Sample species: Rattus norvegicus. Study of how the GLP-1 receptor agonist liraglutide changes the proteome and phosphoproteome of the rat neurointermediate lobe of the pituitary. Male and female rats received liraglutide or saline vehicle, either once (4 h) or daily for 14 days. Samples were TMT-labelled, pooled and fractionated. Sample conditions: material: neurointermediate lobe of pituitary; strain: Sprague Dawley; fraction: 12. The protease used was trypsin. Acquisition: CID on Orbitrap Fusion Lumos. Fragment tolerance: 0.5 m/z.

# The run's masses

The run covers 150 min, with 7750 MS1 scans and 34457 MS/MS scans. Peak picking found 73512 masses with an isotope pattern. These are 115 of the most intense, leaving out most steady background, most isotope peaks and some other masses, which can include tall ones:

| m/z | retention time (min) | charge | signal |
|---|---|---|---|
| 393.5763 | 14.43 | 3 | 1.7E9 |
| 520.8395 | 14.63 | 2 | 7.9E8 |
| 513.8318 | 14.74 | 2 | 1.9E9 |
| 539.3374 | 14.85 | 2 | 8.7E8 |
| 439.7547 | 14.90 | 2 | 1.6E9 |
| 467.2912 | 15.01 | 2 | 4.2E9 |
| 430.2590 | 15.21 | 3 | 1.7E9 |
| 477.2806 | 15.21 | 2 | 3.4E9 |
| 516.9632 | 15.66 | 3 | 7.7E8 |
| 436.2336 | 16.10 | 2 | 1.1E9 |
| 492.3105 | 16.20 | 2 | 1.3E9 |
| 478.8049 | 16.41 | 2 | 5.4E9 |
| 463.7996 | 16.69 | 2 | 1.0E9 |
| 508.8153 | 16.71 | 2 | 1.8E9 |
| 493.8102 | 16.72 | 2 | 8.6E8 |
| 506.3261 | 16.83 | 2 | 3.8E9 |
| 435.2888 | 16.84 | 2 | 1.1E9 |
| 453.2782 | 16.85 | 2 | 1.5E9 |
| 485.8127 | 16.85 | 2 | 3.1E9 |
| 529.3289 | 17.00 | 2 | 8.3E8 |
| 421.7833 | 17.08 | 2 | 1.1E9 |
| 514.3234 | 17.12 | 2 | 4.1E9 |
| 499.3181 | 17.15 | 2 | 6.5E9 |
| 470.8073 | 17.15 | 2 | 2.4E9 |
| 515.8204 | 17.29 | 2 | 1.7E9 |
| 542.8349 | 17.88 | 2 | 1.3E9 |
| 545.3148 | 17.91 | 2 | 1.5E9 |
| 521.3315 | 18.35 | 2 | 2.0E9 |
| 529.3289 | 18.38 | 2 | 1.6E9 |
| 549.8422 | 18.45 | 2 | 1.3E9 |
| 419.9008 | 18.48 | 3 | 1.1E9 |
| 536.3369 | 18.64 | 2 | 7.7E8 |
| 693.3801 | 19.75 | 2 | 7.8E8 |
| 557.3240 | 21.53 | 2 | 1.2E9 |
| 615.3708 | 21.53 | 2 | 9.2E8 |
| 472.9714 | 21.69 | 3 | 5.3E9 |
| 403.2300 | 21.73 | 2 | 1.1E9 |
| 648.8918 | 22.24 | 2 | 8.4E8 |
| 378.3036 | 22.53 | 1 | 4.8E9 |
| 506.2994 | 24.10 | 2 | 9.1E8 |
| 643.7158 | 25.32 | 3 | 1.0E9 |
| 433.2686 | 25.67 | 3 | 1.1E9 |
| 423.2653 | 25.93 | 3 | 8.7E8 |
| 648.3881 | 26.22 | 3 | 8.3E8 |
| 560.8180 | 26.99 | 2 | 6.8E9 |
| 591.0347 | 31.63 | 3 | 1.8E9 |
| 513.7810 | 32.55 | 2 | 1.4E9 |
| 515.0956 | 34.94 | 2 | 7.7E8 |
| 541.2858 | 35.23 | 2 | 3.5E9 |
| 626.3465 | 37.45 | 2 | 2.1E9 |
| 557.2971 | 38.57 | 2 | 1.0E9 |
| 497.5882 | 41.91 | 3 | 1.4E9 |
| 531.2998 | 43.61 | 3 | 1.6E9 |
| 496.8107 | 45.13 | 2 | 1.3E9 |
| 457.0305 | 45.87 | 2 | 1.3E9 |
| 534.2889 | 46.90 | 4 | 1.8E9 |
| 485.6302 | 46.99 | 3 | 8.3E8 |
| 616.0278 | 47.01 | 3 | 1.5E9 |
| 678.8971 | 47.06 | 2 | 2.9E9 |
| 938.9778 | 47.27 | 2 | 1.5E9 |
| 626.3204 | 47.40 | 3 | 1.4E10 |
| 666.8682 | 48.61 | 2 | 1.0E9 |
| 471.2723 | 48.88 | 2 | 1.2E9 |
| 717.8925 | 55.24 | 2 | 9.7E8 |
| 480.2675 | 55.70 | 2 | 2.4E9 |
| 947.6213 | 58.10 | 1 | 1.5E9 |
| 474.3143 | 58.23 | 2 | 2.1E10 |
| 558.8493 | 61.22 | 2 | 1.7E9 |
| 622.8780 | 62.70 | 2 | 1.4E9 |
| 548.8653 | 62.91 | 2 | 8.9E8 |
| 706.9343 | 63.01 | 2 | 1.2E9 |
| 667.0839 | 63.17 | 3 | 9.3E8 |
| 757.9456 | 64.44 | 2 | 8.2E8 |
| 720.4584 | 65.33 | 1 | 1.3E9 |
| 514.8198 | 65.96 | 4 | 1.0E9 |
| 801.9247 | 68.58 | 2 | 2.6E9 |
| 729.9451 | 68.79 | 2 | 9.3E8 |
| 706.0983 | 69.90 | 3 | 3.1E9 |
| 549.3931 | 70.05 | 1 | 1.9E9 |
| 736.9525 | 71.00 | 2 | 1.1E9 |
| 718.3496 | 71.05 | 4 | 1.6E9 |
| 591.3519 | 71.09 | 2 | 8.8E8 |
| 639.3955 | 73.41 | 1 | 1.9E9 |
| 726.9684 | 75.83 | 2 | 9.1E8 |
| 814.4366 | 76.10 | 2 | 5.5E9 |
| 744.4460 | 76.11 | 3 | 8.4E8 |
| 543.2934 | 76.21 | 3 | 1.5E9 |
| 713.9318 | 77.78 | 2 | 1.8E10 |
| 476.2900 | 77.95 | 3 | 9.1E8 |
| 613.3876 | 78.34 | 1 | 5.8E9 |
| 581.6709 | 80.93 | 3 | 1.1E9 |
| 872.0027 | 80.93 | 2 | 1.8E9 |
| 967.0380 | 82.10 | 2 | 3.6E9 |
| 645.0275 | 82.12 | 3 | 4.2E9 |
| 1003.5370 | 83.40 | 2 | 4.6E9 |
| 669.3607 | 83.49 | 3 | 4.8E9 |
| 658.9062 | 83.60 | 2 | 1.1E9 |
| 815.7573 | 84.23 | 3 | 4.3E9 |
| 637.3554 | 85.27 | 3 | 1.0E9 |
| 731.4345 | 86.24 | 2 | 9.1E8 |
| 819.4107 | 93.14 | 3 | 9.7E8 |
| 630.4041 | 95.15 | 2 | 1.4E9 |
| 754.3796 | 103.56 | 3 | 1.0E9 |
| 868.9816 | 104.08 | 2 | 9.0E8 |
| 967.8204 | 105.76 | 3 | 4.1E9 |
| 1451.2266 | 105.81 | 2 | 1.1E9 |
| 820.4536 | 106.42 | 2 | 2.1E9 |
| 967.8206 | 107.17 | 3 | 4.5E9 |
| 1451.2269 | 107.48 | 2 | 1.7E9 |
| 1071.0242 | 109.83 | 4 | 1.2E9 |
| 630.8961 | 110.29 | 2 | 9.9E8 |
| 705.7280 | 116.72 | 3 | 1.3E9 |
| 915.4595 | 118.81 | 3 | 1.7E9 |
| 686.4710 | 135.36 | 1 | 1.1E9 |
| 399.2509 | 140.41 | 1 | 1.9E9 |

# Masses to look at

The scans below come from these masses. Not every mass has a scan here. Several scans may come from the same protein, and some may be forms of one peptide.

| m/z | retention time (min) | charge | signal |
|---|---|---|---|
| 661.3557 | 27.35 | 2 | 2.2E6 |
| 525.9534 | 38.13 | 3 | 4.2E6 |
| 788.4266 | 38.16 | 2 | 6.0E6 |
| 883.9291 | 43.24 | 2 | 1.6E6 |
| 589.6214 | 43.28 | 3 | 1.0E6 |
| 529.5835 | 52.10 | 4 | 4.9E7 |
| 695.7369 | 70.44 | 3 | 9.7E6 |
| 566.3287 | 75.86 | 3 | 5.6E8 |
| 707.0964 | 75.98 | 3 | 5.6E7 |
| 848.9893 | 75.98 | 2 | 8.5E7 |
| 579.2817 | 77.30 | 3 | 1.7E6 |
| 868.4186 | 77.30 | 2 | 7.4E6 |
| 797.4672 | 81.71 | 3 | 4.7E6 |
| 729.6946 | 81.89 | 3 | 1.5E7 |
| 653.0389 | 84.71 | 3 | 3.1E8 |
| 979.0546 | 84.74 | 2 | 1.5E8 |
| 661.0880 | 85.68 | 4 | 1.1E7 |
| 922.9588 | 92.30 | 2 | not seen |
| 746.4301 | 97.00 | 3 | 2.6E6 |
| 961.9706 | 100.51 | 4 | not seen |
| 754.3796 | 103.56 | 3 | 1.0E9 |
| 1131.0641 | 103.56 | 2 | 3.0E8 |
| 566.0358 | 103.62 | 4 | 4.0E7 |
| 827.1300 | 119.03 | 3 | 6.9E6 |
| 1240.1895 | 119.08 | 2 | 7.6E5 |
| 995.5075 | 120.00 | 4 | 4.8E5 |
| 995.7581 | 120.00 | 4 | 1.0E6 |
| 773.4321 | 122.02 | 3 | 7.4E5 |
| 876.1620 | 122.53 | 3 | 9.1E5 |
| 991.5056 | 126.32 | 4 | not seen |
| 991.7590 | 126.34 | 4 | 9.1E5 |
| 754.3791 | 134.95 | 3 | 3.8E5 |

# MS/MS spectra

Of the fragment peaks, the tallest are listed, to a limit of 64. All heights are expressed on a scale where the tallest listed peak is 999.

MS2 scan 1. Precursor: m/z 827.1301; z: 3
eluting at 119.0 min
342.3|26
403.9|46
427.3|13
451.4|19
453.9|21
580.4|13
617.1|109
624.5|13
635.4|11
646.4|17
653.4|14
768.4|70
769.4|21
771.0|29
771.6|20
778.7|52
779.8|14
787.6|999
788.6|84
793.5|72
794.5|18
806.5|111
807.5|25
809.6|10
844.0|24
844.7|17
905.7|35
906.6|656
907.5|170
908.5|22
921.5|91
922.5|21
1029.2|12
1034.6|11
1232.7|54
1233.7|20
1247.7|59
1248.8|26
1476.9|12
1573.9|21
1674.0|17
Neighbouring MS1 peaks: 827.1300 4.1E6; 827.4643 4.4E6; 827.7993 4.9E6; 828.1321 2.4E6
Sequence: [TMTpro]-ANVGFLPPFPTLDPEEK[TMTpro] [confident, 99%]
Peak annotations:
451.4,y_1 +K[TMTpro]
580.4,y_2 +E
806.5,y_4 +PE
403.9,y_4²⁺
921.5,y_5 +D
1034.6,y_6 +L
1232.7,y_8 +PT
617.1,y_8²⁺
1476.9,y_10 +PF
1573.9,y_11 +P
787.6,y_11²⁺
844.0,y_12²⁺ +L
646.4,b_4
793.5,b_5 +F
906.6,b_6 +L
453.9,b_6²⁺
1247.7,b_9 +PPF
1674.0,b_13
778.7,y_11-H2O²⁺
771.0,b_12-H2O²⁺
794.5,b_5 isotope
807.5,y_4 isotope
907.5,b_6 isotope
922.5,y_5 isotope
1233.7,y_8 isotope
1248.8,b_9 isotope

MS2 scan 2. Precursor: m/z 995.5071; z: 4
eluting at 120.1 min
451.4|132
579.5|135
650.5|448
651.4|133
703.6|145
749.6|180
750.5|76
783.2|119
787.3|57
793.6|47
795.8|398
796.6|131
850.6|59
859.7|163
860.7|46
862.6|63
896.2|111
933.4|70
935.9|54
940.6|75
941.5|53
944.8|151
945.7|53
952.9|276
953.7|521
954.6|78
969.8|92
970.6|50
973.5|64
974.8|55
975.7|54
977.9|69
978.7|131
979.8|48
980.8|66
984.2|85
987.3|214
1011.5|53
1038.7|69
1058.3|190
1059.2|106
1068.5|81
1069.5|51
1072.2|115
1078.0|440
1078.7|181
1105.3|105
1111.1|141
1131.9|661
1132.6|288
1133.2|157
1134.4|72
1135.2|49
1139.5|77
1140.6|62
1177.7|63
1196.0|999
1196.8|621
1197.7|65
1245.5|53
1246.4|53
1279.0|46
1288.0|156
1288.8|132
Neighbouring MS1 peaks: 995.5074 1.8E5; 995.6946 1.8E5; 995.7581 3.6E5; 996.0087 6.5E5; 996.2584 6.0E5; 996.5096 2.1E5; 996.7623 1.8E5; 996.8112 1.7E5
Sequence: [TMTpro]-FILDGWHEM[Oxidation]DPENPLFQPSPSMNNLVAQK[TMTpro] [confident, 98%]
Peak annotations:
451.4,y_1 +K[TMTpro]
579.5,y_2 +Q
650.5,y_3 +A
749.6,y_4 +V
862.6,y_5 +L
703.6,y_10²⁺
795.8,y_12²⁺ +PS
859.7,y_13²⁺ +Q
793.6,b_4
850.6,b_5 +G
783.2,b_10²⁺
896.2,b_12²⁺ +PE
952.9,b_13²⁺ +N
1058.3,b_15²⁺ +PL
1131.9,b_16²⁺ +F
1196.0,b_17²⁺ +Q
1288.0,b_19²⁺ +PS
651.4,y_3 isotope
750.5,y_4 isotope

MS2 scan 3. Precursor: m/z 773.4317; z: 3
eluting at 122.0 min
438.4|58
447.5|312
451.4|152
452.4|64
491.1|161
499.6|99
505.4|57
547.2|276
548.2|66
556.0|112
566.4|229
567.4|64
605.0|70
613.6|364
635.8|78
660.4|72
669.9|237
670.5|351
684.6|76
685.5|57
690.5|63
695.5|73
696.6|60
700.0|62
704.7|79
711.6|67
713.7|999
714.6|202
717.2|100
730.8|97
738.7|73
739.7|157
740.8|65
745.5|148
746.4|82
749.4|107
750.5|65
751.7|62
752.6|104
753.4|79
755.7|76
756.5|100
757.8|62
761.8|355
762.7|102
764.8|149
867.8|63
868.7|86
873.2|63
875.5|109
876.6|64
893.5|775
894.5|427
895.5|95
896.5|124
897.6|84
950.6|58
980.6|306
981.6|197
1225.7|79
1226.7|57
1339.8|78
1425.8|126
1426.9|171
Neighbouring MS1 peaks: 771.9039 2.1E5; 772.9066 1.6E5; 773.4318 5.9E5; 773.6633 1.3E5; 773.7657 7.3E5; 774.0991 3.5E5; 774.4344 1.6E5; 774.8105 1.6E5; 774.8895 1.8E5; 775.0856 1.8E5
Sequence: [TMTpro]-LSPFFTLDLSPTEDK[TMTpro] [confident, 99%]
Peak annotations:
451.4,y_1 +K[TMTpro]
566.4,y_2 +D
695.5,y_3 +E
893.5,y_5 +PT
447.5,y_5²⁺
980.6,y_6 +S
491.1,y_6²⁺
505.4,b_2 +[TMTpro]-LS
749.4,b_4 +PF
896.5,b_5 +F
556.0,b_7²⁺ +TL
1225.7,b_8 +D
613.6,b_8²⁺
669.9,b_9²⁺ +L
1425.8,b_10 +S
713.7,b_10²⁺
761.8,b_11²⁺ +P
875.5,y_5-H2O
547.2,y_7²⁺ or b_7-H2O²⁺
452.4,y_1 isotope
567.4,y_2 isotope
750.5,b_4 isotope
894.5,y_5 isotope
897.6,b_5 isotope
981.6,y_6 isotope
1226.7,b_8 isotope

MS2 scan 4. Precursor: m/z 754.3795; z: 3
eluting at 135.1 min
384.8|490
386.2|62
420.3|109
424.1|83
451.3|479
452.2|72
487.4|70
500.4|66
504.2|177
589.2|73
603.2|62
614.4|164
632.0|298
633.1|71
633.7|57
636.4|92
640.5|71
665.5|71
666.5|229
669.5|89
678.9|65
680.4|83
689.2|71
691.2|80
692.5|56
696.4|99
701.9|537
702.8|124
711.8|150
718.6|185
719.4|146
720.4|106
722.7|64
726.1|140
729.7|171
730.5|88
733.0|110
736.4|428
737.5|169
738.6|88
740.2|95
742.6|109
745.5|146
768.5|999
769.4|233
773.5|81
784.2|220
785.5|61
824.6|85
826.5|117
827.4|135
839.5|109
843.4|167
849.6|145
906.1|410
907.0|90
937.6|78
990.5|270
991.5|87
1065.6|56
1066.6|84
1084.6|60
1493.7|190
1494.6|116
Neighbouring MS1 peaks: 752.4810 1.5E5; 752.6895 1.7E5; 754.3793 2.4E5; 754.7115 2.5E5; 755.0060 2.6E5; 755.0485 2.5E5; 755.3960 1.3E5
Sequence: [TMTpro]-FDEFFSQGC[Carbamidomethyl]APGYK[TMTpro] [confident, 99%]
Peak annotations:
451.3,y_1 +K[TMTpro]
614.4,y_2 +Y
768.5,y_4 +PG
384.8,y_4²⁺
839.5,y_5 +A
420.3,y_5²⁺
500.4,y_6²⁺ +C[Carbamidomethyl]
636.4,y_9²⁺ +SQG
696.4,b_3 +[TMTpro]-FDE
843.4,b_4 +F
990.5,b_5 +F
603.2,b_7²⁺ +SQ
632.0,b_8²⁺ +G
711.8,b_9²⁺ +C[Carbamidomethyl]
1493.7,b_10 +A
824.6,b_12²⁺ +PG
906.1,b_13²⁺ +Y
769.4,y_4 isotope
991.5,b_5 isotope
1494.6,b_10 isotope

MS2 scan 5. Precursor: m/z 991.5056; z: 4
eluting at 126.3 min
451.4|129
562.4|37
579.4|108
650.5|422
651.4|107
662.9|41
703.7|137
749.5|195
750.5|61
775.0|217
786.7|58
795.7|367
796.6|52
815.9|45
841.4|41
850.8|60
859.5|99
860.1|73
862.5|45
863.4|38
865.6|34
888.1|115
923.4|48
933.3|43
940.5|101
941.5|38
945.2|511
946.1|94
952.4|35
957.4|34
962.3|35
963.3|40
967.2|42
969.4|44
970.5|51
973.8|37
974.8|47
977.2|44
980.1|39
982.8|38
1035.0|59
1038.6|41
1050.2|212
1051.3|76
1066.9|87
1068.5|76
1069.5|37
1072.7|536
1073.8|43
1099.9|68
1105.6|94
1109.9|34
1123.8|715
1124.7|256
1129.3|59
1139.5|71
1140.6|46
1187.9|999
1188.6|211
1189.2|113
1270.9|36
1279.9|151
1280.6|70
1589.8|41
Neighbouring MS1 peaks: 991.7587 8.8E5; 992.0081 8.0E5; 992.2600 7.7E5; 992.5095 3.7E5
Compared with scan 2, this peptide measures about 16.01 Da lighter. Shared peaks include scan 2's y_1, y_2, y_3, y_4, y_5, y_10²⁺, y_12²⁺ and y_13²⁺. Shifted by that mass, divided by the ion's charge: that scan's b_10²⁺ to 775.0, b_12²⁺ to 888.1, b_13²⁺ to 945.2, b_15²⁺ to 1050.2, b_16²⁺ to 1123.8.
Sequence: [TMTpro]-FILDGWHEMDPENPLFQPSPSMNNLVAQK[TMTpro] [confident, 99%]
Peak annotations:
451.4,y_1 +K[TMTpro]
579.4,y_2 +Q
650.5,y_3 +A
749.5,y_4 +V
862.5,y_5 +L
703.7,y_10²⁺
1589.8,y_12 +PS
795.7,y_12²⁺
859.5,y_13²⁺ +Q
933.3,y_14²⁺ +F
775.0,b_10²⁺
888.1,b_12²⁺ +PE
945.2,b_13²⁺ +N
1050.2,b_15²⁺ +PL
1123.8,b_16²⁺ +F
1187.9,b_17²⁺ +Q
1279.9,b_19²⁺ +PS
562.4,y_2-NH3
1072.7,y_7-H2O
651.4,y_3 isotope
750.5,y_4 isotope
1073.8,y_7-H2O isotope

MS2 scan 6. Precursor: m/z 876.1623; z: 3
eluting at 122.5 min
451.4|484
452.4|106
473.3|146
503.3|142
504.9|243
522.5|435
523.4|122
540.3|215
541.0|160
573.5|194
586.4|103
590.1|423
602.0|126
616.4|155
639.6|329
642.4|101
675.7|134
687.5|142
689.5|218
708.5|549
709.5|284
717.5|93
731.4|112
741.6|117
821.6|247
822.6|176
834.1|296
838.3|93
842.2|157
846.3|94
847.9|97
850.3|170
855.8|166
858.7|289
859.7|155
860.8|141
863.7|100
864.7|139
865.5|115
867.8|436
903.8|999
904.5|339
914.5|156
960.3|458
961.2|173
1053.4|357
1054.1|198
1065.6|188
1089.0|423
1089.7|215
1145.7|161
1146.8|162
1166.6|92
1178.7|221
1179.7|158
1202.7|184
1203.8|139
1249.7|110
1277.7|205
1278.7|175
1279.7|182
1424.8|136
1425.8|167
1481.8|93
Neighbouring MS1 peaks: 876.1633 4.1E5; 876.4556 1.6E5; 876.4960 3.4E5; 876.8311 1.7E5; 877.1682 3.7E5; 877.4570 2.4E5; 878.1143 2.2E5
Sequence: [TMTpro]-M[Oxidation]NNTNLAVVFGPNLLWAK[TMTpro] [confident, 99%]
Peak annotations:
451.4,y_1 +K[TMTpro]
522.5,y_2 +A
708.5,y_3 +W
821.6,y_4 +L
1145.7,y_7 +PNL
573.5,y_7²⁺
1202.7,y_8 +G
602.0,y_8²⁺
675.7,y_9²⁺ +F
1178.7,b_8
590.1,b_8²⁺
1277.7,b_9 +V
639.6,b_9²⁺
1424.8,b_10 +F
1481.8,b_11 +G
741.6,b_11²⁺
903.8,b_14²⁺ +PNL
960.3,b_15²⁺ +L
1053.4,b_16²⁺ +W
1089.0,b_17²⁺ +A
523.4,y_2 isotope
709.5,y_3 isotope
1179.7,b_8 isotope
1203.8,y_8 isotope
1278.7,b_9 isotope

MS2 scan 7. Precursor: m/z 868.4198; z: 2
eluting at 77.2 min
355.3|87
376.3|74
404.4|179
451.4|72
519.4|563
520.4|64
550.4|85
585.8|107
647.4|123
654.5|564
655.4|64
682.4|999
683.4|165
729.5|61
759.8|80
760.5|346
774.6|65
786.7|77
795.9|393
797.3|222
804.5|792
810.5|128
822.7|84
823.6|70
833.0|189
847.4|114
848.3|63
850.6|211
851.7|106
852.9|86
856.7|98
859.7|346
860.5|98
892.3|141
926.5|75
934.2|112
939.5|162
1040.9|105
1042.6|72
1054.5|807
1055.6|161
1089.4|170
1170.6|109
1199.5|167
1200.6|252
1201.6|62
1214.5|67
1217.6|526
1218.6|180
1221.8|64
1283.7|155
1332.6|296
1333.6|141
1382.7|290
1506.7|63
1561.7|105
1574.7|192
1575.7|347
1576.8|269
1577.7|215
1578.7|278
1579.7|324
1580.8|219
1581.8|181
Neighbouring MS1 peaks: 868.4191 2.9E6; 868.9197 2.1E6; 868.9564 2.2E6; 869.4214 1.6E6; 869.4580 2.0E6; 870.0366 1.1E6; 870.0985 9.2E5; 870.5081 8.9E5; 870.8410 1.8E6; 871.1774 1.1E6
Sequence: [TMTpro]-VDQYEDC[Carbamidomethyl]YLAR [confident, 99%]
Peak annotations:
682.4,y_5
797.3,y_6 +D
926.5,y_7 +E
1089.4,y_8 +Y
1217.6,y_9 +Q
1332.6,y_10 +D
404.4,b_1 +[TMTpro]-V
519.4,b_2 +D
647.4,b_3 +Q
810.5,b_4 +Y
939.5,b_5 +E
1054.5,b_6 +D
1214.5,b_7 +C[Carbamidomethyl]
1561.7,b_10 +YLA
1199.5,y_9-H2O
1200.6,y_9-NH3
376.3,a_1
859.7,p-H2O²⁺
520.4,b_2 isotope
683.4,y_5 isotope
1055.6,b_6 isotope
1201.6,y_9-NH3 isotope
1218.6,y_9 isotope
1333.6,y_10 isotope

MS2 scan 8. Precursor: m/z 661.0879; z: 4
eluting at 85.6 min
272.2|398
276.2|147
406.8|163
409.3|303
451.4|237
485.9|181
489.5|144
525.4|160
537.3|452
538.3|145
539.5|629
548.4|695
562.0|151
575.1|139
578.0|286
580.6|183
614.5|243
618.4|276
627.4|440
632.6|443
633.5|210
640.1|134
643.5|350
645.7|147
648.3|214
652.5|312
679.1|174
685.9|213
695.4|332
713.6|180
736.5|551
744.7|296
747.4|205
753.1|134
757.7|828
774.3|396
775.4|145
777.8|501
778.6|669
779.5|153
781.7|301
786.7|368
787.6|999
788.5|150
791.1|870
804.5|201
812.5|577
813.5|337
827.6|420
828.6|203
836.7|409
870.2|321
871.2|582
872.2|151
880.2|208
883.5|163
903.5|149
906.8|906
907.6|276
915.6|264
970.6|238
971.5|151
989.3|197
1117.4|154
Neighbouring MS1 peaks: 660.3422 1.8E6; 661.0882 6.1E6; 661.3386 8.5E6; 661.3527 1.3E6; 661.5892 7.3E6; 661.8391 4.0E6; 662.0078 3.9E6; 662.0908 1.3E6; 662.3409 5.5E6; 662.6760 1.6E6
Sequence: [TMTpro]-AIEEGVNHMWTVSAFQQHPR [confident, 99%]
Peak annotations:
272.2,y_2 +PR
409.3,y_3 +H
537.3,y_4 +Q
812.5,y_6 +FQ
406.8,y_6²⁺
883.5,y_7 +A
970.6,y_8 +S
485.9,y_8²⁺
679.1,y_11²⁺ +WTV
744.7,y_12²⁺ +M
870.2,y_14²⁺ +NH
580.6,y_14³⁺
632.6,y_16³⁺ +GV
489.5,b_2 +[TMTpro]-AI
618.4,b_3 +E
747.4,b_4 +E
804.5,b_5 +G
903.5,b_6 +V
578.0,b_8²⁺ +NH
643.5,b_9²⁺ +M
736.5,b_10²⁺ +W
786.7,b_11²⁺ +T
836.7,b_12²⁺ +V
880.2,b_13²⁺ +S
915.6,b_14²⁺ +A
989.3,b_15²⁺ +F
1117.4,b_17²⁺ +QQ
791.1,b_18³⁺ +H
648.3,y_5-NH3
538.3,y_4 isotope
813.5,y_6 isotope
971.5,y_8 isotope

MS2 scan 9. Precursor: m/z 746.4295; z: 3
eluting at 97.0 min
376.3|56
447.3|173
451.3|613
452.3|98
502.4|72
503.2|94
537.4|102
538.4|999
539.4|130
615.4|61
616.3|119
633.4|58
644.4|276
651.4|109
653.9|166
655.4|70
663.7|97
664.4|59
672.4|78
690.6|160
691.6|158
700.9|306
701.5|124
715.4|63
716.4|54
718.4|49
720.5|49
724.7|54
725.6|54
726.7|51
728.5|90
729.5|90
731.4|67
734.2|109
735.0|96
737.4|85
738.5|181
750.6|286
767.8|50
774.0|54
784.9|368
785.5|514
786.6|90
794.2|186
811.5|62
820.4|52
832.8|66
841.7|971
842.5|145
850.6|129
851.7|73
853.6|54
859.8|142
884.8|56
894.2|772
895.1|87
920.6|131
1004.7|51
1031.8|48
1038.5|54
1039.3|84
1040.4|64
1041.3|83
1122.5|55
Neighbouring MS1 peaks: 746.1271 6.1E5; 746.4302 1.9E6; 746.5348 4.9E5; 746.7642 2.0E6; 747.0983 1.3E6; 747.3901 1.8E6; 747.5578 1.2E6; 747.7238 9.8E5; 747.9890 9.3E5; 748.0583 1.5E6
Sequence: [TMTpro]-AAPQLPM[Oxidation]EELVSLSK[TMTpro] [confident, 99%]
Peak annotations:
451.3,y_1 +K[TMTpro]
538.4,y_2 +S
651.4,y_3 +L
738.5,y_4 +S
376.3,b_1 +[TMTpro]-A
447.3,b_2 +A
672.4,b_4 +PQ
785.5,b_5 +L
700.9,b_10²⁺
750.6,b_11²⁺ +V
794.2,b_12²⁺ +S
850.6,b_13²⁺ +L
894.2,b_14²⁺ +S
633.4,y_3-H2O
720.5,y_4-H2O
655.4,b_4-NH3
784.9,b_12-H2O²⁺
841.7,b_13-H2O²⁺
644.4,b_9²⁺ or a_4
452.3,y_1 isotope
539.4,y_2 isotope
786.6,b_5 isotope

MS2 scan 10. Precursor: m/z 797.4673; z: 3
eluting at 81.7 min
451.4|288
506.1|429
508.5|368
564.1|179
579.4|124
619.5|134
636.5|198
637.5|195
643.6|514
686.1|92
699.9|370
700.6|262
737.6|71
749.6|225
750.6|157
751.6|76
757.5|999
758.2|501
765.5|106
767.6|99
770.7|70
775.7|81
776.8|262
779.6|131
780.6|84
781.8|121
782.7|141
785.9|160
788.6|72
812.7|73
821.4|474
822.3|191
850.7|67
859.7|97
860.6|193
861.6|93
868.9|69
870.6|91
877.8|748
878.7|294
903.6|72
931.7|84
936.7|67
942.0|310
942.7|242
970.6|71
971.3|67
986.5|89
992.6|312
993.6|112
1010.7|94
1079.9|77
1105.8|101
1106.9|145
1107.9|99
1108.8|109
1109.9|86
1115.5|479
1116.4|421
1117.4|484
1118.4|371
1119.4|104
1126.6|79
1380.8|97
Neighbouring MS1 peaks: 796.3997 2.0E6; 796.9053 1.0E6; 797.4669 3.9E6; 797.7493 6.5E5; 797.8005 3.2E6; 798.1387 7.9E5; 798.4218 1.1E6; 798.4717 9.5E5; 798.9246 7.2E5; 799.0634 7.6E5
Sequence: [TMTpro]-K[TMTpro]GTDFQLN[Deamidated]QLQGK[TMTpro] [probable, 90%]; alternatively [TMTpro]-K[TMTpro]GTDFQLNQ[Deamidated]LQGK[TMTpro] [unlikely, 5%]
The doubt is over which residue is modified.
Peak annotations (first sequence):
451.4,y_1 +K[TMTpro]
508.5,y_2 +G
636.5,y_3 +Q
749.6,y_4 +L
877.8,y_5 +Q
992.6,y_6 +N[Deamidated]
1105.8,y_7 +L
1380.8,y_9 +FQ
737.6,b_1 +[TMTpro]-K[TMTpro]
1010.7,b_4 +GTD
506.1,b_4²⁺
579.4,b_5²⁺ +F
643.6,b_6²⁺ +Q
699.9,b_7²⁺ +L
757.5,b_8²⁺ +N[Deamidated]
821.4,b_9²⁺ +Q
942.0,b_11²⁺ +LQ
970.6,b_12²⁺ +G
619.5,y_3-NH3
859.7,y_5-H2O
860.6,y_5-NH3
812.7,b_9-H2O²⁺
861.6,y_5-NH3 isotope
993.6,y_6 isotope

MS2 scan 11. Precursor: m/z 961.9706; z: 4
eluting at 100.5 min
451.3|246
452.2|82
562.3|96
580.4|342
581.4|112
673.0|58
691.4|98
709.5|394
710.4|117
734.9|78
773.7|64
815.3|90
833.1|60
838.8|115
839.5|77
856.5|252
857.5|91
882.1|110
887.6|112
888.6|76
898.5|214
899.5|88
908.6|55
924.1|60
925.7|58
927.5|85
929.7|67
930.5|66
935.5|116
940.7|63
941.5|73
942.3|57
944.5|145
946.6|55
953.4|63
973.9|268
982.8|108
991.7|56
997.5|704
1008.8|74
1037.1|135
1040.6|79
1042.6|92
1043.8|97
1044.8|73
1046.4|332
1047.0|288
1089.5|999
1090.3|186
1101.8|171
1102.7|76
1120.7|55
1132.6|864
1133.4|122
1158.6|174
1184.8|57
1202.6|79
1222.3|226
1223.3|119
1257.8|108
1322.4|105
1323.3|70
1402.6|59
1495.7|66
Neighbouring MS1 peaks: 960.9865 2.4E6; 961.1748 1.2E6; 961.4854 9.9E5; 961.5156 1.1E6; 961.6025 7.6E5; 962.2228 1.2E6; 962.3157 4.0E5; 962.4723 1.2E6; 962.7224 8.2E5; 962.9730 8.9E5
Sequence: [TMTpro]-HIDIDPNN[Deamidated]AHILDGNAADLQAEC[Carbamidomethyl]DAFEEK[TMTpro] [possible, 45%]; alternatively [TMTpro]-HIDIDPN[Deamidated]NAHILDGNAADLQAEC[Carbamidomethyl]DAFEEK[TMTpro] [possible, 40%]; alternatively [TMTpro]-HIDIDPNNAHILDGN[Deamidated]AADLQAEC[Carbamidomethyl]DAFEEK[TMTpro] [unlikely, 5%]
The doubt is over which residue is modified.
Peak annotations (first sequence):
451.3,y_1 +K[TMTpro]
580.4,y_2 +E
709.5,y_3 +E
856.5,y_4 +F
927.5,y_5 +A
1042.6,y_6 +D
1202.6,y_7 +C[Carbamidomethyl]
898.5,b_5
887.6,b_13²⁺
1101.8,b_18²⁺
1222.3,b_20²⁺ +LQ
815.3,b_20³⁺
1257.8,b_21²⁺ +A
838.8,b_21³⁺
1322.4,b_22²⁺ +E
882.1,b_22³⁺
935.5,b_23³⁺ +C[Carbamidomethyl]
997.5,b_25³⁺ +DA
1046.4,b_26³⁺ +F
1089.5,b_27³⁺ +E
1132.6,b_28³⁺ +E
562.3,y_2-H2O
691.4,y_3-H2O
839.5,y_4-NH3
452.2,y_1 isotope
581.4,y_2 isotope
710.4,y_3 isotope
857.5,y_4 isotope
899.5,b_5 isotope

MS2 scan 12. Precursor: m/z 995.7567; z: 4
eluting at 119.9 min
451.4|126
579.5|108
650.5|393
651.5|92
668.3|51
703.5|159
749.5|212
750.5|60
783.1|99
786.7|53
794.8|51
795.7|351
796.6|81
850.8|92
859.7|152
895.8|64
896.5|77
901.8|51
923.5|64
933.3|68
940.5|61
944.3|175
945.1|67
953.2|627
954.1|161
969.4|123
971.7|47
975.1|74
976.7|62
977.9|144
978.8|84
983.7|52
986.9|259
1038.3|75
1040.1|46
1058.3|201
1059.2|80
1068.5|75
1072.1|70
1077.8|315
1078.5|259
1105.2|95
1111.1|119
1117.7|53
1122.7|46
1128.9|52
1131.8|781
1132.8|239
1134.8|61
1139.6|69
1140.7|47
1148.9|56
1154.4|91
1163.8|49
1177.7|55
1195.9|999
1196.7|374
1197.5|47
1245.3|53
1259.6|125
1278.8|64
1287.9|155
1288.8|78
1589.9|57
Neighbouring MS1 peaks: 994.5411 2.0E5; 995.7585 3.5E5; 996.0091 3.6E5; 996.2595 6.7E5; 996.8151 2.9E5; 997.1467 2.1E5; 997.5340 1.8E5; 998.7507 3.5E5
Sequence: [TMTpro]-FILDGWHEM[Oxidation]DPENPLFQPSPSMNNLVAQK[TMTpro] at M+1 [likely, 80%]; alternatively anything else [unlikely, 20%]
Peak annotations:
451.4,y_1 +K[TMTpro]
579.5,y_2 +Q
650.5,y_3 +A
749.5,y_4 +V
976.7,y_6 +NL
703.5,y_10²⁺
1589.9,y_12 +PS
795.7,y_12²⁺
859.7,y_13²⁺ +Q
933.3,y_14²⁺ +F
783.1,b_10²⁺
953.2,b_13²⁺ +PEN
1058.3,b_15²⁺ +PL
1131.8,b_16²⁺ +F
1195.9,b_17²⁺ +Q
1287.9,b_19²⁺ +PS
1122.7,b_16-H2O²⁺
1278.8,b_19-H2O²⁺
651.5,y_3 isotope
750.5,y_4 isotope

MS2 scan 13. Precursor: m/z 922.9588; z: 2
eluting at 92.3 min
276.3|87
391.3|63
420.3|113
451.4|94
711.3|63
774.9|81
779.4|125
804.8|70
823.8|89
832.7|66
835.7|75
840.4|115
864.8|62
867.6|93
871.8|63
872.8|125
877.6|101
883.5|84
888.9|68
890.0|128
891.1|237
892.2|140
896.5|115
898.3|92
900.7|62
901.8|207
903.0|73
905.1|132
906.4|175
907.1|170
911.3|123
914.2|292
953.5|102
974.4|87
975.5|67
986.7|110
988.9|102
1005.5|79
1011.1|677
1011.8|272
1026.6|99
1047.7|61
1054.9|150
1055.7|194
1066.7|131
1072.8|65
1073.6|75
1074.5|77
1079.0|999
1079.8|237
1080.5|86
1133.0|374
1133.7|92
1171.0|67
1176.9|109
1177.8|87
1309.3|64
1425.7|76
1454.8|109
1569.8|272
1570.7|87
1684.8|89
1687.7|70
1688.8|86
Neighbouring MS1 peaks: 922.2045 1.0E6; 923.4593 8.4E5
Sequence: [TMTpro]-DQYELLC[Carbamidomethyl]LDN[Deamidated]TR [confident, 99%]
Peak annotations:
276.3,y_2 +TR
391.3,y_3 +N[Deamidated]
779.4,y_6 +C[Carbamidomethyl]LD
1005.5,y_8 +LL
1425.7,y_11 +QYE
420.3,b_1 +[TMTpro]-D
711.3,b_3 +QY
840.4,b_4 +E
953.5,b_5 +L
1066.7,b_6 +L
1454.8,b_9 +C[Carbamidomethyl]LD
1569.8,b_10 +N[Deamidated]
914.2,p-H2O²⁺
1570.7,b_10 isotope

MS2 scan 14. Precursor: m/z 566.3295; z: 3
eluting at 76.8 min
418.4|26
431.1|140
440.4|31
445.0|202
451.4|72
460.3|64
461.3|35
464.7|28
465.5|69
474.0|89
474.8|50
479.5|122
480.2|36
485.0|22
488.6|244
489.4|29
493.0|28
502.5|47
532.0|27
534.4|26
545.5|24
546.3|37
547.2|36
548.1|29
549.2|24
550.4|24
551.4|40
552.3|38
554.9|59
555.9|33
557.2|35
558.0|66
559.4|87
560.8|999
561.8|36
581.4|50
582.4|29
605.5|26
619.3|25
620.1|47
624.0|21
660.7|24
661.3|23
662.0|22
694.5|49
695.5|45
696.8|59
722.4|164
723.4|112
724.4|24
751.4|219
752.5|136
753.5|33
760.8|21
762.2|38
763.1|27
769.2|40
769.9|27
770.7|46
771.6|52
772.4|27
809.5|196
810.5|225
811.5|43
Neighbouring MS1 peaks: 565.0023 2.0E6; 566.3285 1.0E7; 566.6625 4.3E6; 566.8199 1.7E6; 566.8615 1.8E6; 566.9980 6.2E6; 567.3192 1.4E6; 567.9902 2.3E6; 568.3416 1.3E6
Sequence: [TMTpro]-LYLGHSYVTAIR [confident, 99%]
Peak annotations:
559.4,y_5
722.4,y_6 +Y
809.5,y_7 +S
474.0,y_8²⁺ +H
418.4,b_1 +[TMTpro]-L
581.4,b_2 +Y
694.5,b_3 +L
751.4,b_4 +G
445.0,b_5²⁺ +H
488.6,b_6²⁺ +S
479.5,b_6-H2O²⁺
752.5,b_4 isotope

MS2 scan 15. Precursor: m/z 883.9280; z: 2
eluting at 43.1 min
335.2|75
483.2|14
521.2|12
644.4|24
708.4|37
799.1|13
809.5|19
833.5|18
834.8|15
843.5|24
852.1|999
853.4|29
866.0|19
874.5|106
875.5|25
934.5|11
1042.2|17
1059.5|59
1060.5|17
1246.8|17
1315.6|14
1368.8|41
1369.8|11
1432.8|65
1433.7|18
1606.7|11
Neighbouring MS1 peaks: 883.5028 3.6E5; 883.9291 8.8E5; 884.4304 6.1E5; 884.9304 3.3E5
Sequence: [TMTpro]-M[Oxidation]QQPEQALADC[Carbamidomethyl]R [probable, 90%]
Peak annotations:
335.2,y_2 +C[Carbamidomethyl]R
521.2,y_4 +AD
1059.5,y_9
708.4,b_3 +[TMTpro]-M[Oxidation]QQ
934.5,b_5 +PE
1246.8,b_8 +QAL
1432.8,b_10 +AD
874.5,p-H2O²⁺
1060.5,y_9 isotope
1433.7,b_10 isotope

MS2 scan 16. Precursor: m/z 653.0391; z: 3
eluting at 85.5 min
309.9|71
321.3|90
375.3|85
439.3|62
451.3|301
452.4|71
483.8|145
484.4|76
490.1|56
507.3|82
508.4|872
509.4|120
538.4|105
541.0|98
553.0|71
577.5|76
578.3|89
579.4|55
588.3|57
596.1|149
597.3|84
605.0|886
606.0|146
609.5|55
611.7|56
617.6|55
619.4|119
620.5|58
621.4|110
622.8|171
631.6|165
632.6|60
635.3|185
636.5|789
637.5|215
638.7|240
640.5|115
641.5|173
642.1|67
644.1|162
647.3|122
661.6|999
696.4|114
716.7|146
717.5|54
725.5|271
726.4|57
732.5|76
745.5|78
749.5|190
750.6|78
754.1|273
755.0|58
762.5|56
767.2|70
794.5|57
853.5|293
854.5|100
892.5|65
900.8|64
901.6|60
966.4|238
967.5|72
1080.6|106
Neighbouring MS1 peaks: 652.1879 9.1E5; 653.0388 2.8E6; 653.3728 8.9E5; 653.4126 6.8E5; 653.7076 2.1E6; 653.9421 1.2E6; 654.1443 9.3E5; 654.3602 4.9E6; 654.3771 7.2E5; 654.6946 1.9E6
Against scan 10, this peptide measures about 433.28 Da lighter. The peaks in common include that scan's y_1, y_2, y_3 and y_4. Shifted by that mass, divided by the ion's charge: that scan's b_7²⁺ to 483.8 (b_6²⁺ here), b_8²⁺ to 541.0 (b_7²⁺ here), b_9²⁺ to 605.0 (b_8²⁺ here), b_12²⁺ to 754.1 (b_11²⁺ here).
Sequence: [TMTpro]-GTDFQLNQLQGK[TMTpro] [confident, 99%]
Peak annotations:
451.3,y_1 +K[TMTpro]
508.4,y_2 +G
636.5,y_3 +Q
749.5,y_4 +L
375.3,y_4²⁺
439.3,y_5²⁺ +Q
553.0,y_7²⁺ +LN
578.3,b_3 +[TMTpro]-GTD
853.5,b_5 +FQ
966.4,b_6 +L
483.8,b_6²⁺
1080.6,b_7 +N
541.0,b_7²⁺
605.0,b_8²⁺ +Q
661.6,b_9²⁺ +L
754.1,b_11²⁺ +QG
619.4,y_3-NH3
732.5,y_4-NH3
725.5,b_4 or b_10²⁺
647.3,p-H2O³⁺
452.4,y_1 isotope
509.4,y_2 isotope
620.5,y_3-NH3 isotope
637.5,y_3 isotope
750.6,y_4 isotope
854.5,b_5 isotope
967.5,b_6 isotope

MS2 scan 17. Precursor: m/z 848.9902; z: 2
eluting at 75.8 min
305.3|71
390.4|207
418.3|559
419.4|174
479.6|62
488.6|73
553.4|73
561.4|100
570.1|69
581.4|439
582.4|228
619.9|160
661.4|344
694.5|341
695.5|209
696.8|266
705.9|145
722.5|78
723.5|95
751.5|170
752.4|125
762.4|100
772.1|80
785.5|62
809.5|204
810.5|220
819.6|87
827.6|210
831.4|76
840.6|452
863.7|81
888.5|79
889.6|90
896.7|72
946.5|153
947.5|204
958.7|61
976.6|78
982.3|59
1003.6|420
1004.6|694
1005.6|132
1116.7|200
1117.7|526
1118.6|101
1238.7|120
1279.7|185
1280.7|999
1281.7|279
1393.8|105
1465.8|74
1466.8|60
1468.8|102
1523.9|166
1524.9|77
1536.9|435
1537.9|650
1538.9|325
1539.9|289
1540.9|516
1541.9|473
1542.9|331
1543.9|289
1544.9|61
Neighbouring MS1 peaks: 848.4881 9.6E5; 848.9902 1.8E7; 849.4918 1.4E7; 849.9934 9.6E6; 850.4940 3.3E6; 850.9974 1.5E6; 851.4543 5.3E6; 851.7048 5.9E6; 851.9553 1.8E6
Same neutral mass as scan 14, at another charge. Shared peaks include that scan's b_1, b_2, b_3, b_4, y_6 and y_7.
Sequence: [TMTpro]-LYLGHSYVTAIR [confident, 99%]
Peak annotations:
722.5,y_6
809.5,y_7 +S
946.5,y_8 +H
1003.6,y_9 +G
1116.7,y_10 +L
1279.7,y_11 +Y
418.3,b_1 +[TMTpro]-L
581.4,b_2 +Y
694.5,b_3 +L
751.5,b_4 +G
888.5,b_5 +H
958.7,b_6-NH3
390.4,a_1
553.4,a_2
723.5,a_4
419.4,b_1 isotope

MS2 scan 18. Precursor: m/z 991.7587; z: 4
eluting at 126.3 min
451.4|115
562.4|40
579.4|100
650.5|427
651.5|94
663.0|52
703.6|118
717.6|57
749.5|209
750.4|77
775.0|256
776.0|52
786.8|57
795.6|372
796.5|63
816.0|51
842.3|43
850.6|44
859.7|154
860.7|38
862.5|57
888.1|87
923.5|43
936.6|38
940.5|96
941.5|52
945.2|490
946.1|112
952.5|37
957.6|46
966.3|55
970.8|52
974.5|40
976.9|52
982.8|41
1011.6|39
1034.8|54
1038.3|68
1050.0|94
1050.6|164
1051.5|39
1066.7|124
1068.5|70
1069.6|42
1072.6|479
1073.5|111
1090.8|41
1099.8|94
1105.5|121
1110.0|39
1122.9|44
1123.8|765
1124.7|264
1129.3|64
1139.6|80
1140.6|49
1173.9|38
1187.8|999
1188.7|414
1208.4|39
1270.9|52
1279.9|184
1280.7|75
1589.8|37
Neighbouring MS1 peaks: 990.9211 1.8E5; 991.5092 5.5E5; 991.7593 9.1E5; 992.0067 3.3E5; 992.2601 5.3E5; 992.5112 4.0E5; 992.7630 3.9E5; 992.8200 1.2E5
Sequence: [TMTpro]-FILDGWHEMDPENPLFQPSPSMNNLVAQK[TMTpro] at M+1 [probable, 90%]
Peak annotations:
451.4,y_1 +K[TMTpro]
579.4,y_2 +Q
650.5,y_3 +A
749.5,y_4 +V
862.5,y_5 +L
1090.8,y_7 +NN
703.6,y_10²⁺ +PSM
1589.8,y_12 +PS
795.6,y_12²⁺
859.7,y_13²⁺ +Q
1038.3,y_16²⁺ +PLF
1208.4,y_19²⁺ +PEN
850.6,b_5
717.6,b_9²⁺
775.0,b_10²⁺ +D
888.1,b_12²⁺ +PE
945.2,b_13²⁺ +N
1050.0,b_15²⁺ +PL
1123.8,b_16²⁺ +F
1187.8,b_17²⁺ +Q
1279.9,b_19²⁺ +PS
562.4,y_2-NH3
1072.6,y_7-H2O
651.5,y_3 isotope
750.4,y_4 isotope
1073.5,y_7-H2O isotope

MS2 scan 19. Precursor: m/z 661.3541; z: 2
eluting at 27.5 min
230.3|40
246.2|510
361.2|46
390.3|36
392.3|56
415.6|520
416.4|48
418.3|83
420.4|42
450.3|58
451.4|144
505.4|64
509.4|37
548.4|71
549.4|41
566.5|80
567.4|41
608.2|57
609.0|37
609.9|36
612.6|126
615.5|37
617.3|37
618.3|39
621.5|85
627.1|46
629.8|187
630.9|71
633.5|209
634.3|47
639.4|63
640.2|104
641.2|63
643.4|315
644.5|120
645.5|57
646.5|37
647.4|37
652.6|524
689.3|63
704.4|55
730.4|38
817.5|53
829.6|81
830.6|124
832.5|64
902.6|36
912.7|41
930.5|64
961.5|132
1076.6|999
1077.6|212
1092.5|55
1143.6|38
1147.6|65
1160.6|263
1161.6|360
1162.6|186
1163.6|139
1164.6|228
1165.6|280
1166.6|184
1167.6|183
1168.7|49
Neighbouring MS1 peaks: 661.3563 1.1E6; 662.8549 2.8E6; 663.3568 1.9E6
Sequence: [TMTpro]-SLQAQEDAR [confident, 99%]
Peak annotations:
246.2,y_2 +AR
361.2,y_3 +D
618.3,y_5 +QE
689.3,y_6 +A
817.5,y_7 +Q
930.5,y_8 +L
392.3,b_1 +[TMTpro]-S
505.4,b_2 +L
633.5,b_3 +Q
704.4,b_4 +A
832.5,b_5 +Q
961.5,b_6 +E
1076.6,b_7 +D
1147.6,b_8 +A
615.5,b_3-H2O
652.6,p-H2O²⁺
634.3,b_3 isotope
1077.6,b_7 isotope

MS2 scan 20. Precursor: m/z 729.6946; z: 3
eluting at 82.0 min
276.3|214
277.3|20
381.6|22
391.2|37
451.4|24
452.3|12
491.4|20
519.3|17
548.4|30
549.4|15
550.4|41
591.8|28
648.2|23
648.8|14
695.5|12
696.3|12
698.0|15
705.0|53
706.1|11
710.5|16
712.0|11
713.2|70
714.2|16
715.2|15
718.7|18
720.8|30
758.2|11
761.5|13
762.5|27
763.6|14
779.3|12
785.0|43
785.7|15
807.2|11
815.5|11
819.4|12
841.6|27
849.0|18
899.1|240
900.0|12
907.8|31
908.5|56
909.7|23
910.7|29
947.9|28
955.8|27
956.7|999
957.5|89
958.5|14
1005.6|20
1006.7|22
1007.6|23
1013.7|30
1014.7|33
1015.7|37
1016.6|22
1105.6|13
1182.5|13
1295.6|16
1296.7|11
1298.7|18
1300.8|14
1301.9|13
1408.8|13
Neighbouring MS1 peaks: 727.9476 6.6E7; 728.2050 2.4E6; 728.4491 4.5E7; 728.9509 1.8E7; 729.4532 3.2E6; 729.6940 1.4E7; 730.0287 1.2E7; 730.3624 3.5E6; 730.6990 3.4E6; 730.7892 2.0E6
Relative to scan 13, the neutral mass is about 342.16 Da heavier. The peaks in common include scan 13's y_2, y_3 and y_8.
Sequence: [TMTpro]-ADRDQYELLC[Carbamidomethyl]LDN[Deamidated]TR [confident, 99%]
Peak annotations:
276.3,y_2 +TR
391.2,y_3 +N[Deamidated]
1005.6,y_8
491.4,b_2 +[TMTpro]-AD
591.8,b_7²⁺
785.0,b_10²⁺ +LLC[Carbamidomethyl]
841.6,b_11²⁺ +L
899.1,b_12²⁺ +D
956.7,b_13²⁺ +N[Deamidated]

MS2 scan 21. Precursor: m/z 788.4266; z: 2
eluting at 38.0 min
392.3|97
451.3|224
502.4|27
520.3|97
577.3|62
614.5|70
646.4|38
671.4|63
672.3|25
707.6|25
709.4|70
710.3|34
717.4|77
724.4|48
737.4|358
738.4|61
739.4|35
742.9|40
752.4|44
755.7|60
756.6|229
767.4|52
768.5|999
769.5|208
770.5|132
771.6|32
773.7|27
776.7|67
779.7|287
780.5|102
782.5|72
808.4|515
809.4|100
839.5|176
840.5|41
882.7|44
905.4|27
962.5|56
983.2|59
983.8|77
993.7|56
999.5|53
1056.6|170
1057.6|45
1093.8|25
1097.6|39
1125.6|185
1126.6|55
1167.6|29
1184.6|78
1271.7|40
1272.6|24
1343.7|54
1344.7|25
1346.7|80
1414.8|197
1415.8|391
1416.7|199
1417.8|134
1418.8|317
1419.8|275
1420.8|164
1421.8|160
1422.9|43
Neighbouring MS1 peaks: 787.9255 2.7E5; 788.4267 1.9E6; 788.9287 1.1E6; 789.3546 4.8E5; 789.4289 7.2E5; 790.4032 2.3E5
Against scan 4, this peptide measures about 685.28 Da lighter. Recurring here: that scan's y_1, y_2, y_4 and y_5. Shifted by that mass: scan 4's b_10 to 808.4 (b_5 here).
Sequence: [TMTpro]-SQGC[Carbamidomethyl]APGYK[TMTpro] [confident, 99%]
Peak annotations:
451.3,y_1 +K[TMTpro]
614.5,y_2 +Y
671.4,y_3 +G
768.5,y_4 +P
839.5,y_5 +A
999.5,y_6 +C[Carbamidomethyl]
1056.6,y_7 +G
1184.6,y_8 +Q
392.3,b_1 +[TMTpro]-S
520.3,b_2 +Q
577.3,b_3 +G
737.4,b_4 +C[Carbamidomethyl]
808.4,b_5 +A
905.4,b_6 +P
962.5,b_7 +G
1125.6,b_8 +Y
1167.6,y_8-NH3
502.4,b_2-H2O
709.4,a_4
1097.6,a_8
779.7,p-H2O²⁺
672.3,y_3 isotope
738.4,b_4 isotope
769.5,y_4 isotope
809.4,b_5 isotope
840.5,y_5 isotope
1057.6,y_7 isotope
1126.6,b_8 isotope

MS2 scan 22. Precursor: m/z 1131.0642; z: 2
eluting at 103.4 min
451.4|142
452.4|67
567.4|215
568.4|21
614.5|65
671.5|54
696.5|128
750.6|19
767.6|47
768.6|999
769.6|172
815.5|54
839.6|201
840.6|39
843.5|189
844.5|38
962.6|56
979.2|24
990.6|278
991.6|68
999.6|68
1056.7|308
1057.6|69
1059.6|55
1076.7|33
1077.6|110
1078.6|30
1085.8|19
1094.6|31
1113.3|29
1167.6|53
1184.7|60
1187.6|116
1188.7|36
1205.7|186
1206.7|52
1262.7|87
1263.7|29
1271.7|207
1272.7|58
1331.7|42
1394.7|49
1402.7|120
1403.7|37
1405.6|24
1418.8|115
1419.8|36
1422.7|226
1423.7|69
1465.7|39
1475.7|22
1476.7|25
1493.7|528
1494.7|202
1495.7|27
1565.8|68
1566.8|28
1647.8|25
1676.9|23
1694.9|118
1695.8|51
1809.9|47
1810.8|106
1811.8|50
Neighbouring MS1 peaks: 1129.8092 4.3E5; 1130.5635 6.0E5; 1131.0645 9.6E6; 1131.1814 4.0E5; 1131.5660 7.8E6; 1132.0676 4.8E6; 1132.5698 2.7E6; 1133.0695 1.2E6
Same neutral mass as scan 4, at another charge, but 32 min earlier. Shared peaks include scan 4's b_3, b_4, b_5, b_10, y_1, y_2, y_4 and y_5.
Sequence: [TMTpro]-FDEFFSQGC[Carbamidomethyl]APGYK[TMTpro] [confident, 99%]
Peak annotations:
451.4,y_1 +K[TMTpro]
614.5,y_2 +Y
671.5,y_3 +G
768.6,y_4 +P
839.6,y_5 +A
999.6,y_6 +C[Carbamidomethyl]
1056.7,y_7 +G
1184.7,y_8 +Q
1271.7,y_9 +S
1418.8,y_10 +F
1565.8,y_11 +F
1694.9,y_12 +E
1809.9,y_13 +D
452.4,b_1 +[TMTpro]-F
567.4,b_2 +D
696.5,b_3 +E
843.5,b_4 +F
990.6,b_5 +F
1077.6,b_6 +S
1205.7,b_7 +Q
1262.7,b_8 +G
1422.7,b_9 +C[Carbamidomethyl]
1493.7,b_10 +A
1647.8,b_12 +PG
1810.8,b_13 +Y
750.6,y_4-H2O
1167.6,y_8-NH3
1676.9,y_12-H2O
1059.6,b_6-H2O
1187.6,b_7-H2O
1405.6,b_9-NH3
1475.7,b_10-H2O
1476.7,b_10-NH3
815.5,a_4
962.6,a_5
1394.7,a_9
1465.7,a_10
568.4,b_2 isotope
769.6,y_4 isotope
840.6,y_5 isotope
844.5,b_4 isotope
991.6,b_5 isotope
1057.6,y_7 isotope
1078.6,b_6 isotope
1206.7,b_7 isotope
1263.7,b_8 isotope
1272.7,y_9 isotope
1419.8,y_10 isotope
1423.7,b_9 isotope
1494.7,b_10 isotope
1566.8,y_11 isotope
1695.8,y_12 isotope
1811.8,b_13 isotope

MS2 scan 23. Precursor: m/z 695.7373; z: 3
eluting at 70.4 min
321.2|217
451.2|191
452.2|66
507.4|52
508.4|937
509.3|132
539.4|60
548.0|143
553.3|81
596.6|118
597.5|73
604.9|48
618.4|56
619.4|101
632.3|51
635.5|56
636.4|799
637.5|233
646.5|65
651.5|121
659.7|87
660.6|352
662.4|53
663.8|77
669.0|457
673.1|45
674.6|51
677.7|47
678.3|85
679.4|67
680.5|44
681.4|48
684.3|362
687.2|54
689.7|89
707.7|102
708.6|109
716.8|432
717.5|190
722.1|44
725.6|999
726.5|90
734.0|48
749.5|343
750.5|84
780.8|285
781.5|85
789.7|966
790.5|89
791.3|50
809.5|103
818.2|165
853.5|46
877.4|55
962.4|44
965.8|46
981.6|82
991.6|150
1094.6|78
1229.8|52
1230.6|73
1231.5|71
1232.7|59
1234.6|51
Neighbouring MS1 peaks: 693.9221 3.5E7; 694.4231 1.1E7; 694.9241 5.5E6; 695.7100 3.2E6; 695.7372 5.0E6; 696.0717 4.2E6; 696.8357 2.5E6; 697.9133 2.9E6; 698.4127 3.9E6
Relative to scan 16, the neutral mass is about 128.09 Da heavier. The peaks in common include scan 16's y_1, y_2, y_3, y_4 and y_7²⁺. Shifted by that mass, divided by the ion's charge: scan 16's b_5 to 981.6 (b_6 here), b_6 to 1094.6 (b_7 here), b_6²⁺ to 548.0 (b_7²⁺ here), b_7²⁺ to 604.9 (b_8²⁺ here), b_8²⁺ to 669.0 (b_9²⁺ here).
Sequence: K[TMTpro]GTDFQLNQLQGK[TMTpro] [likely, 70%]; alternatively [TMTpro]-KGTDFQLNQLQGK[TMTpro] [unlikely, 30%]
The doubt is over which residue is modified.
Peak annotations (first sequence):
451.2,y_1 +K[TMTpro]
508.4,y_2 +G
636.4,y_3 +Q
749.5,y_4 +L
877.4,y_5 +Q
991.6,y_6 +N
553.3,y_7²⁺ +L
853.5,b_5
981.6,b_6 +Q
1094.6,b_7 +L
548.0,b_7²⁺
604.9,b_8²⁺ +N
669.0,b_9²⁺ +Q
725.6,b_10²⁺ +L
789.7,b_11²⁺ +Q
618.4,y_3-H2O
619.4,y_3-NH3
818.2,b_12²⁺ or y_12-H2O²⁺
689.7,p-H2O³⁺
452.2,y_1 isotope
509.3,y_2 isotope
637.5,y_3 isotope
750.5,y_4 isotope

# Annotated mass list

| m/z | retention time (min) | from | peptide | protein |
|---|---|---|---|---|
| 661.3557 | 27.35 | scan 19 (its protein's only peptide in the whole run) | [TMTpro]-SLQAQEDAR | Spata18 (rests on one peptide) |
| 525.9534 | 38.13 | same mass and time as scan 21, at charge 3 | [TMTpro]-SQGC[Carbamidomethyl]APGYK[TMTpro] | Tf |
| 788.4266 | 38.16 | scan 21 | [TMTpro]-SQGC[Carbamidomethyl]APGYK[TMTpro] | Tf |
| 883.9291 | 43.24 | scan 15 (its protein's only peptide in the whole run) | [TMTpro]-M[Oxidation]QQPEQALADC[Carbamidomethyl]R | Stub1 (rests on one peptide) |
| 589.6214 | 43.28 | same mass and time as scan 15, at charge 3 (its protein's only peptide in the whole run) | [TMTpro]-M[Oxidation]QQPEQALADC[Carbamidomethyl]R | Stub1 (rests on one peptide) |
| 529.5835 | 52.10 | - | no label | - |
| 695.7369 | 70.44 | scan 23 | K[TMTpro]GTDFQLNQLQGK[TMTpro] (site uncertain) | Tf |
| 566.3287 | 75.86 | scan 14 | [TMTpro]-LYLGHSYVTAIR | Tf |
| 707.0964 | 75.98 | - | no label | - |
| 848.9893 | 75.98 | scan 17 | [TMTpro]-LYLGHSYVTAIR | Tf |
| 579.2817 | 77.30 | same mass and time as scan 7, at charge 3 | [TMTpro]-VDQYEDC[Carbamidomethyl]YLAR | Tf |
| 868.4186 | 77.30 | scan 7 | [TMTpro]-VDQYEDC[Carbamidomethyl]YLAR | Tf |
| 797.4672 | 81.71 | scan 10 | [TMTpro]-K[TMTpro]GTDFQLN[Deamidated]QLQGK[TMTpro] (site uncertain) | Tf |
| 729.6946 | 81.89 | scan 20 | [TMTpro]-ADRDQYELLC[Carbamidomethyl]LDN[Deamidated]TR | Tf |
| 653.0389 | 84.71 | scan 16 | [TMTpro]-GTDFQLNQLQGK[TMTpro] | Tf |
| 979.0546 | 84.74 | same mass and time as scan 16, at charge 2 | [TMTpro]-GTDFQLNQLQGK[TMTpro] | Tf |
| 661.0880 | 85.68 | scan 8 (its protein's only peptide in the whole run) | [TMTpro]-AIEEGVNHMWTVSAFQQHPR | Gnpda2 (rests on one peptide) |
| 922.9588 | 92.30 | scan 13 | [TMTpro]-DQYELLC[Carbamidomethyl]LDN[Deamidated]TR | Tf |
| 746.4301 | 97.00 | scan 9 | [TMTpro]-AAPQLPM[Oxidation]EELVSLSK[TMTpro] | Afm |
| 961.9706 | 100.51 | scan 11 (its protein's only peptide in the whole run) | [TMTpro]-HIDIDPNN[Deamidated]AHILDGNAADLQAEC[Carbamidomethyl]DAFEEK[TMTpro] (site uncertain) | Gnpda2 (rests on one peptide) |
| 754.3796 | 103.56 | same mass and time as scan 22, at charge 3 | [TMTpro]-FDEFFSQGC[Carbamidomethyl]APGYK[TMTpro] | Tf |
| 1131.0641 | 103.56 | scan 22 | [TMTpro]-FDEFFSQGC[Carbamidomethyl]APGYK[TMTpro] | Tf |
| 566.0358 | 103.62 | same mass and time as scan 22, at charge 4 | [TMTpro]-FDEFFSQGC[Carbamidomethyl]APGYK[TMTpro] | Tf |
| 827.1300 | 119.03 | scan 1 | [TMTpro]-ANVGFLPPFPTLDPEEK[TMTpro] | Afm |
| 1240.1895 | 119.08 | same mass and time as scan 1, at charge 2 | [TMTpro]-ANVGFLPPFPTLDPEEK[TMTpro] | Afm |
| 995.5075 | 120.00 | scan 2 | [TMTpro]-FILDGWHEM[Oxidation]DPENPLFQPSPSMNNLVAQK[TMTpro] | Hadh |
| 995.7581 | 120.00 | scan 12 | [TMTpro]-FILDGWHEM[Oxidation]DPENPLFQPSPSMNNLVAQK[TMTpro] at M+1 (uncertain) | Hadh, if the peptide is right |
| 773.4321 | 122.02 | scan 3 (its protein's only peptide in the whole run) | [TMTpro]-LSPFFTLDLSPTEDK[TMTpro] | Arhgap32 (rests on one peptide) |
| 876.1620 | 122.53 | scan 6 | [TMTpro]-M[Oxidation]NNTNLAVVFGPNLLWAK[TMTpro] | Arhgap1 |
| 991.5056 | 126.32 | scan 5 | [TMTpro]-FILDGWHEMDPENPLFQPSPSMNNLVAQK[TMTpro] | Hadh |
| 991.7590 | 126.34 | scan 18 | [TMTpro]-FILDGWHEMDPENPLFQPSPSMNNLVAQK[TMTpro] at M+1 | Hadh |
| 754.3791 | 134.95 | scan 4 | [TMTpro]-FDEFFSQGC[Carbamidomethyl]APGYK[TMTpro] | Tf |

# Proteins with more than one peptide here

- Scans 1 and 9: 2 peptides of Afamin (Afm, P36953). These scans cover residues 131-147 and 438-452 of its 608 residues.
- Scans 4, 7, 10, 13, 14, 16, 17, 20, 21, 22 and 23: 8 peptides of Serotransferrin (Tf, P12346). These scans cover residues 122-134, 237-251, 254-264, 332-343 and 497-510 of its 698 residues.
- Scans 8 and 11: 2 peptides of Glucosamine-6-phosphate isomerase (Gnpda2, F7FL82). These scans cover residues 96-124 and 215-234 of its 276 residues.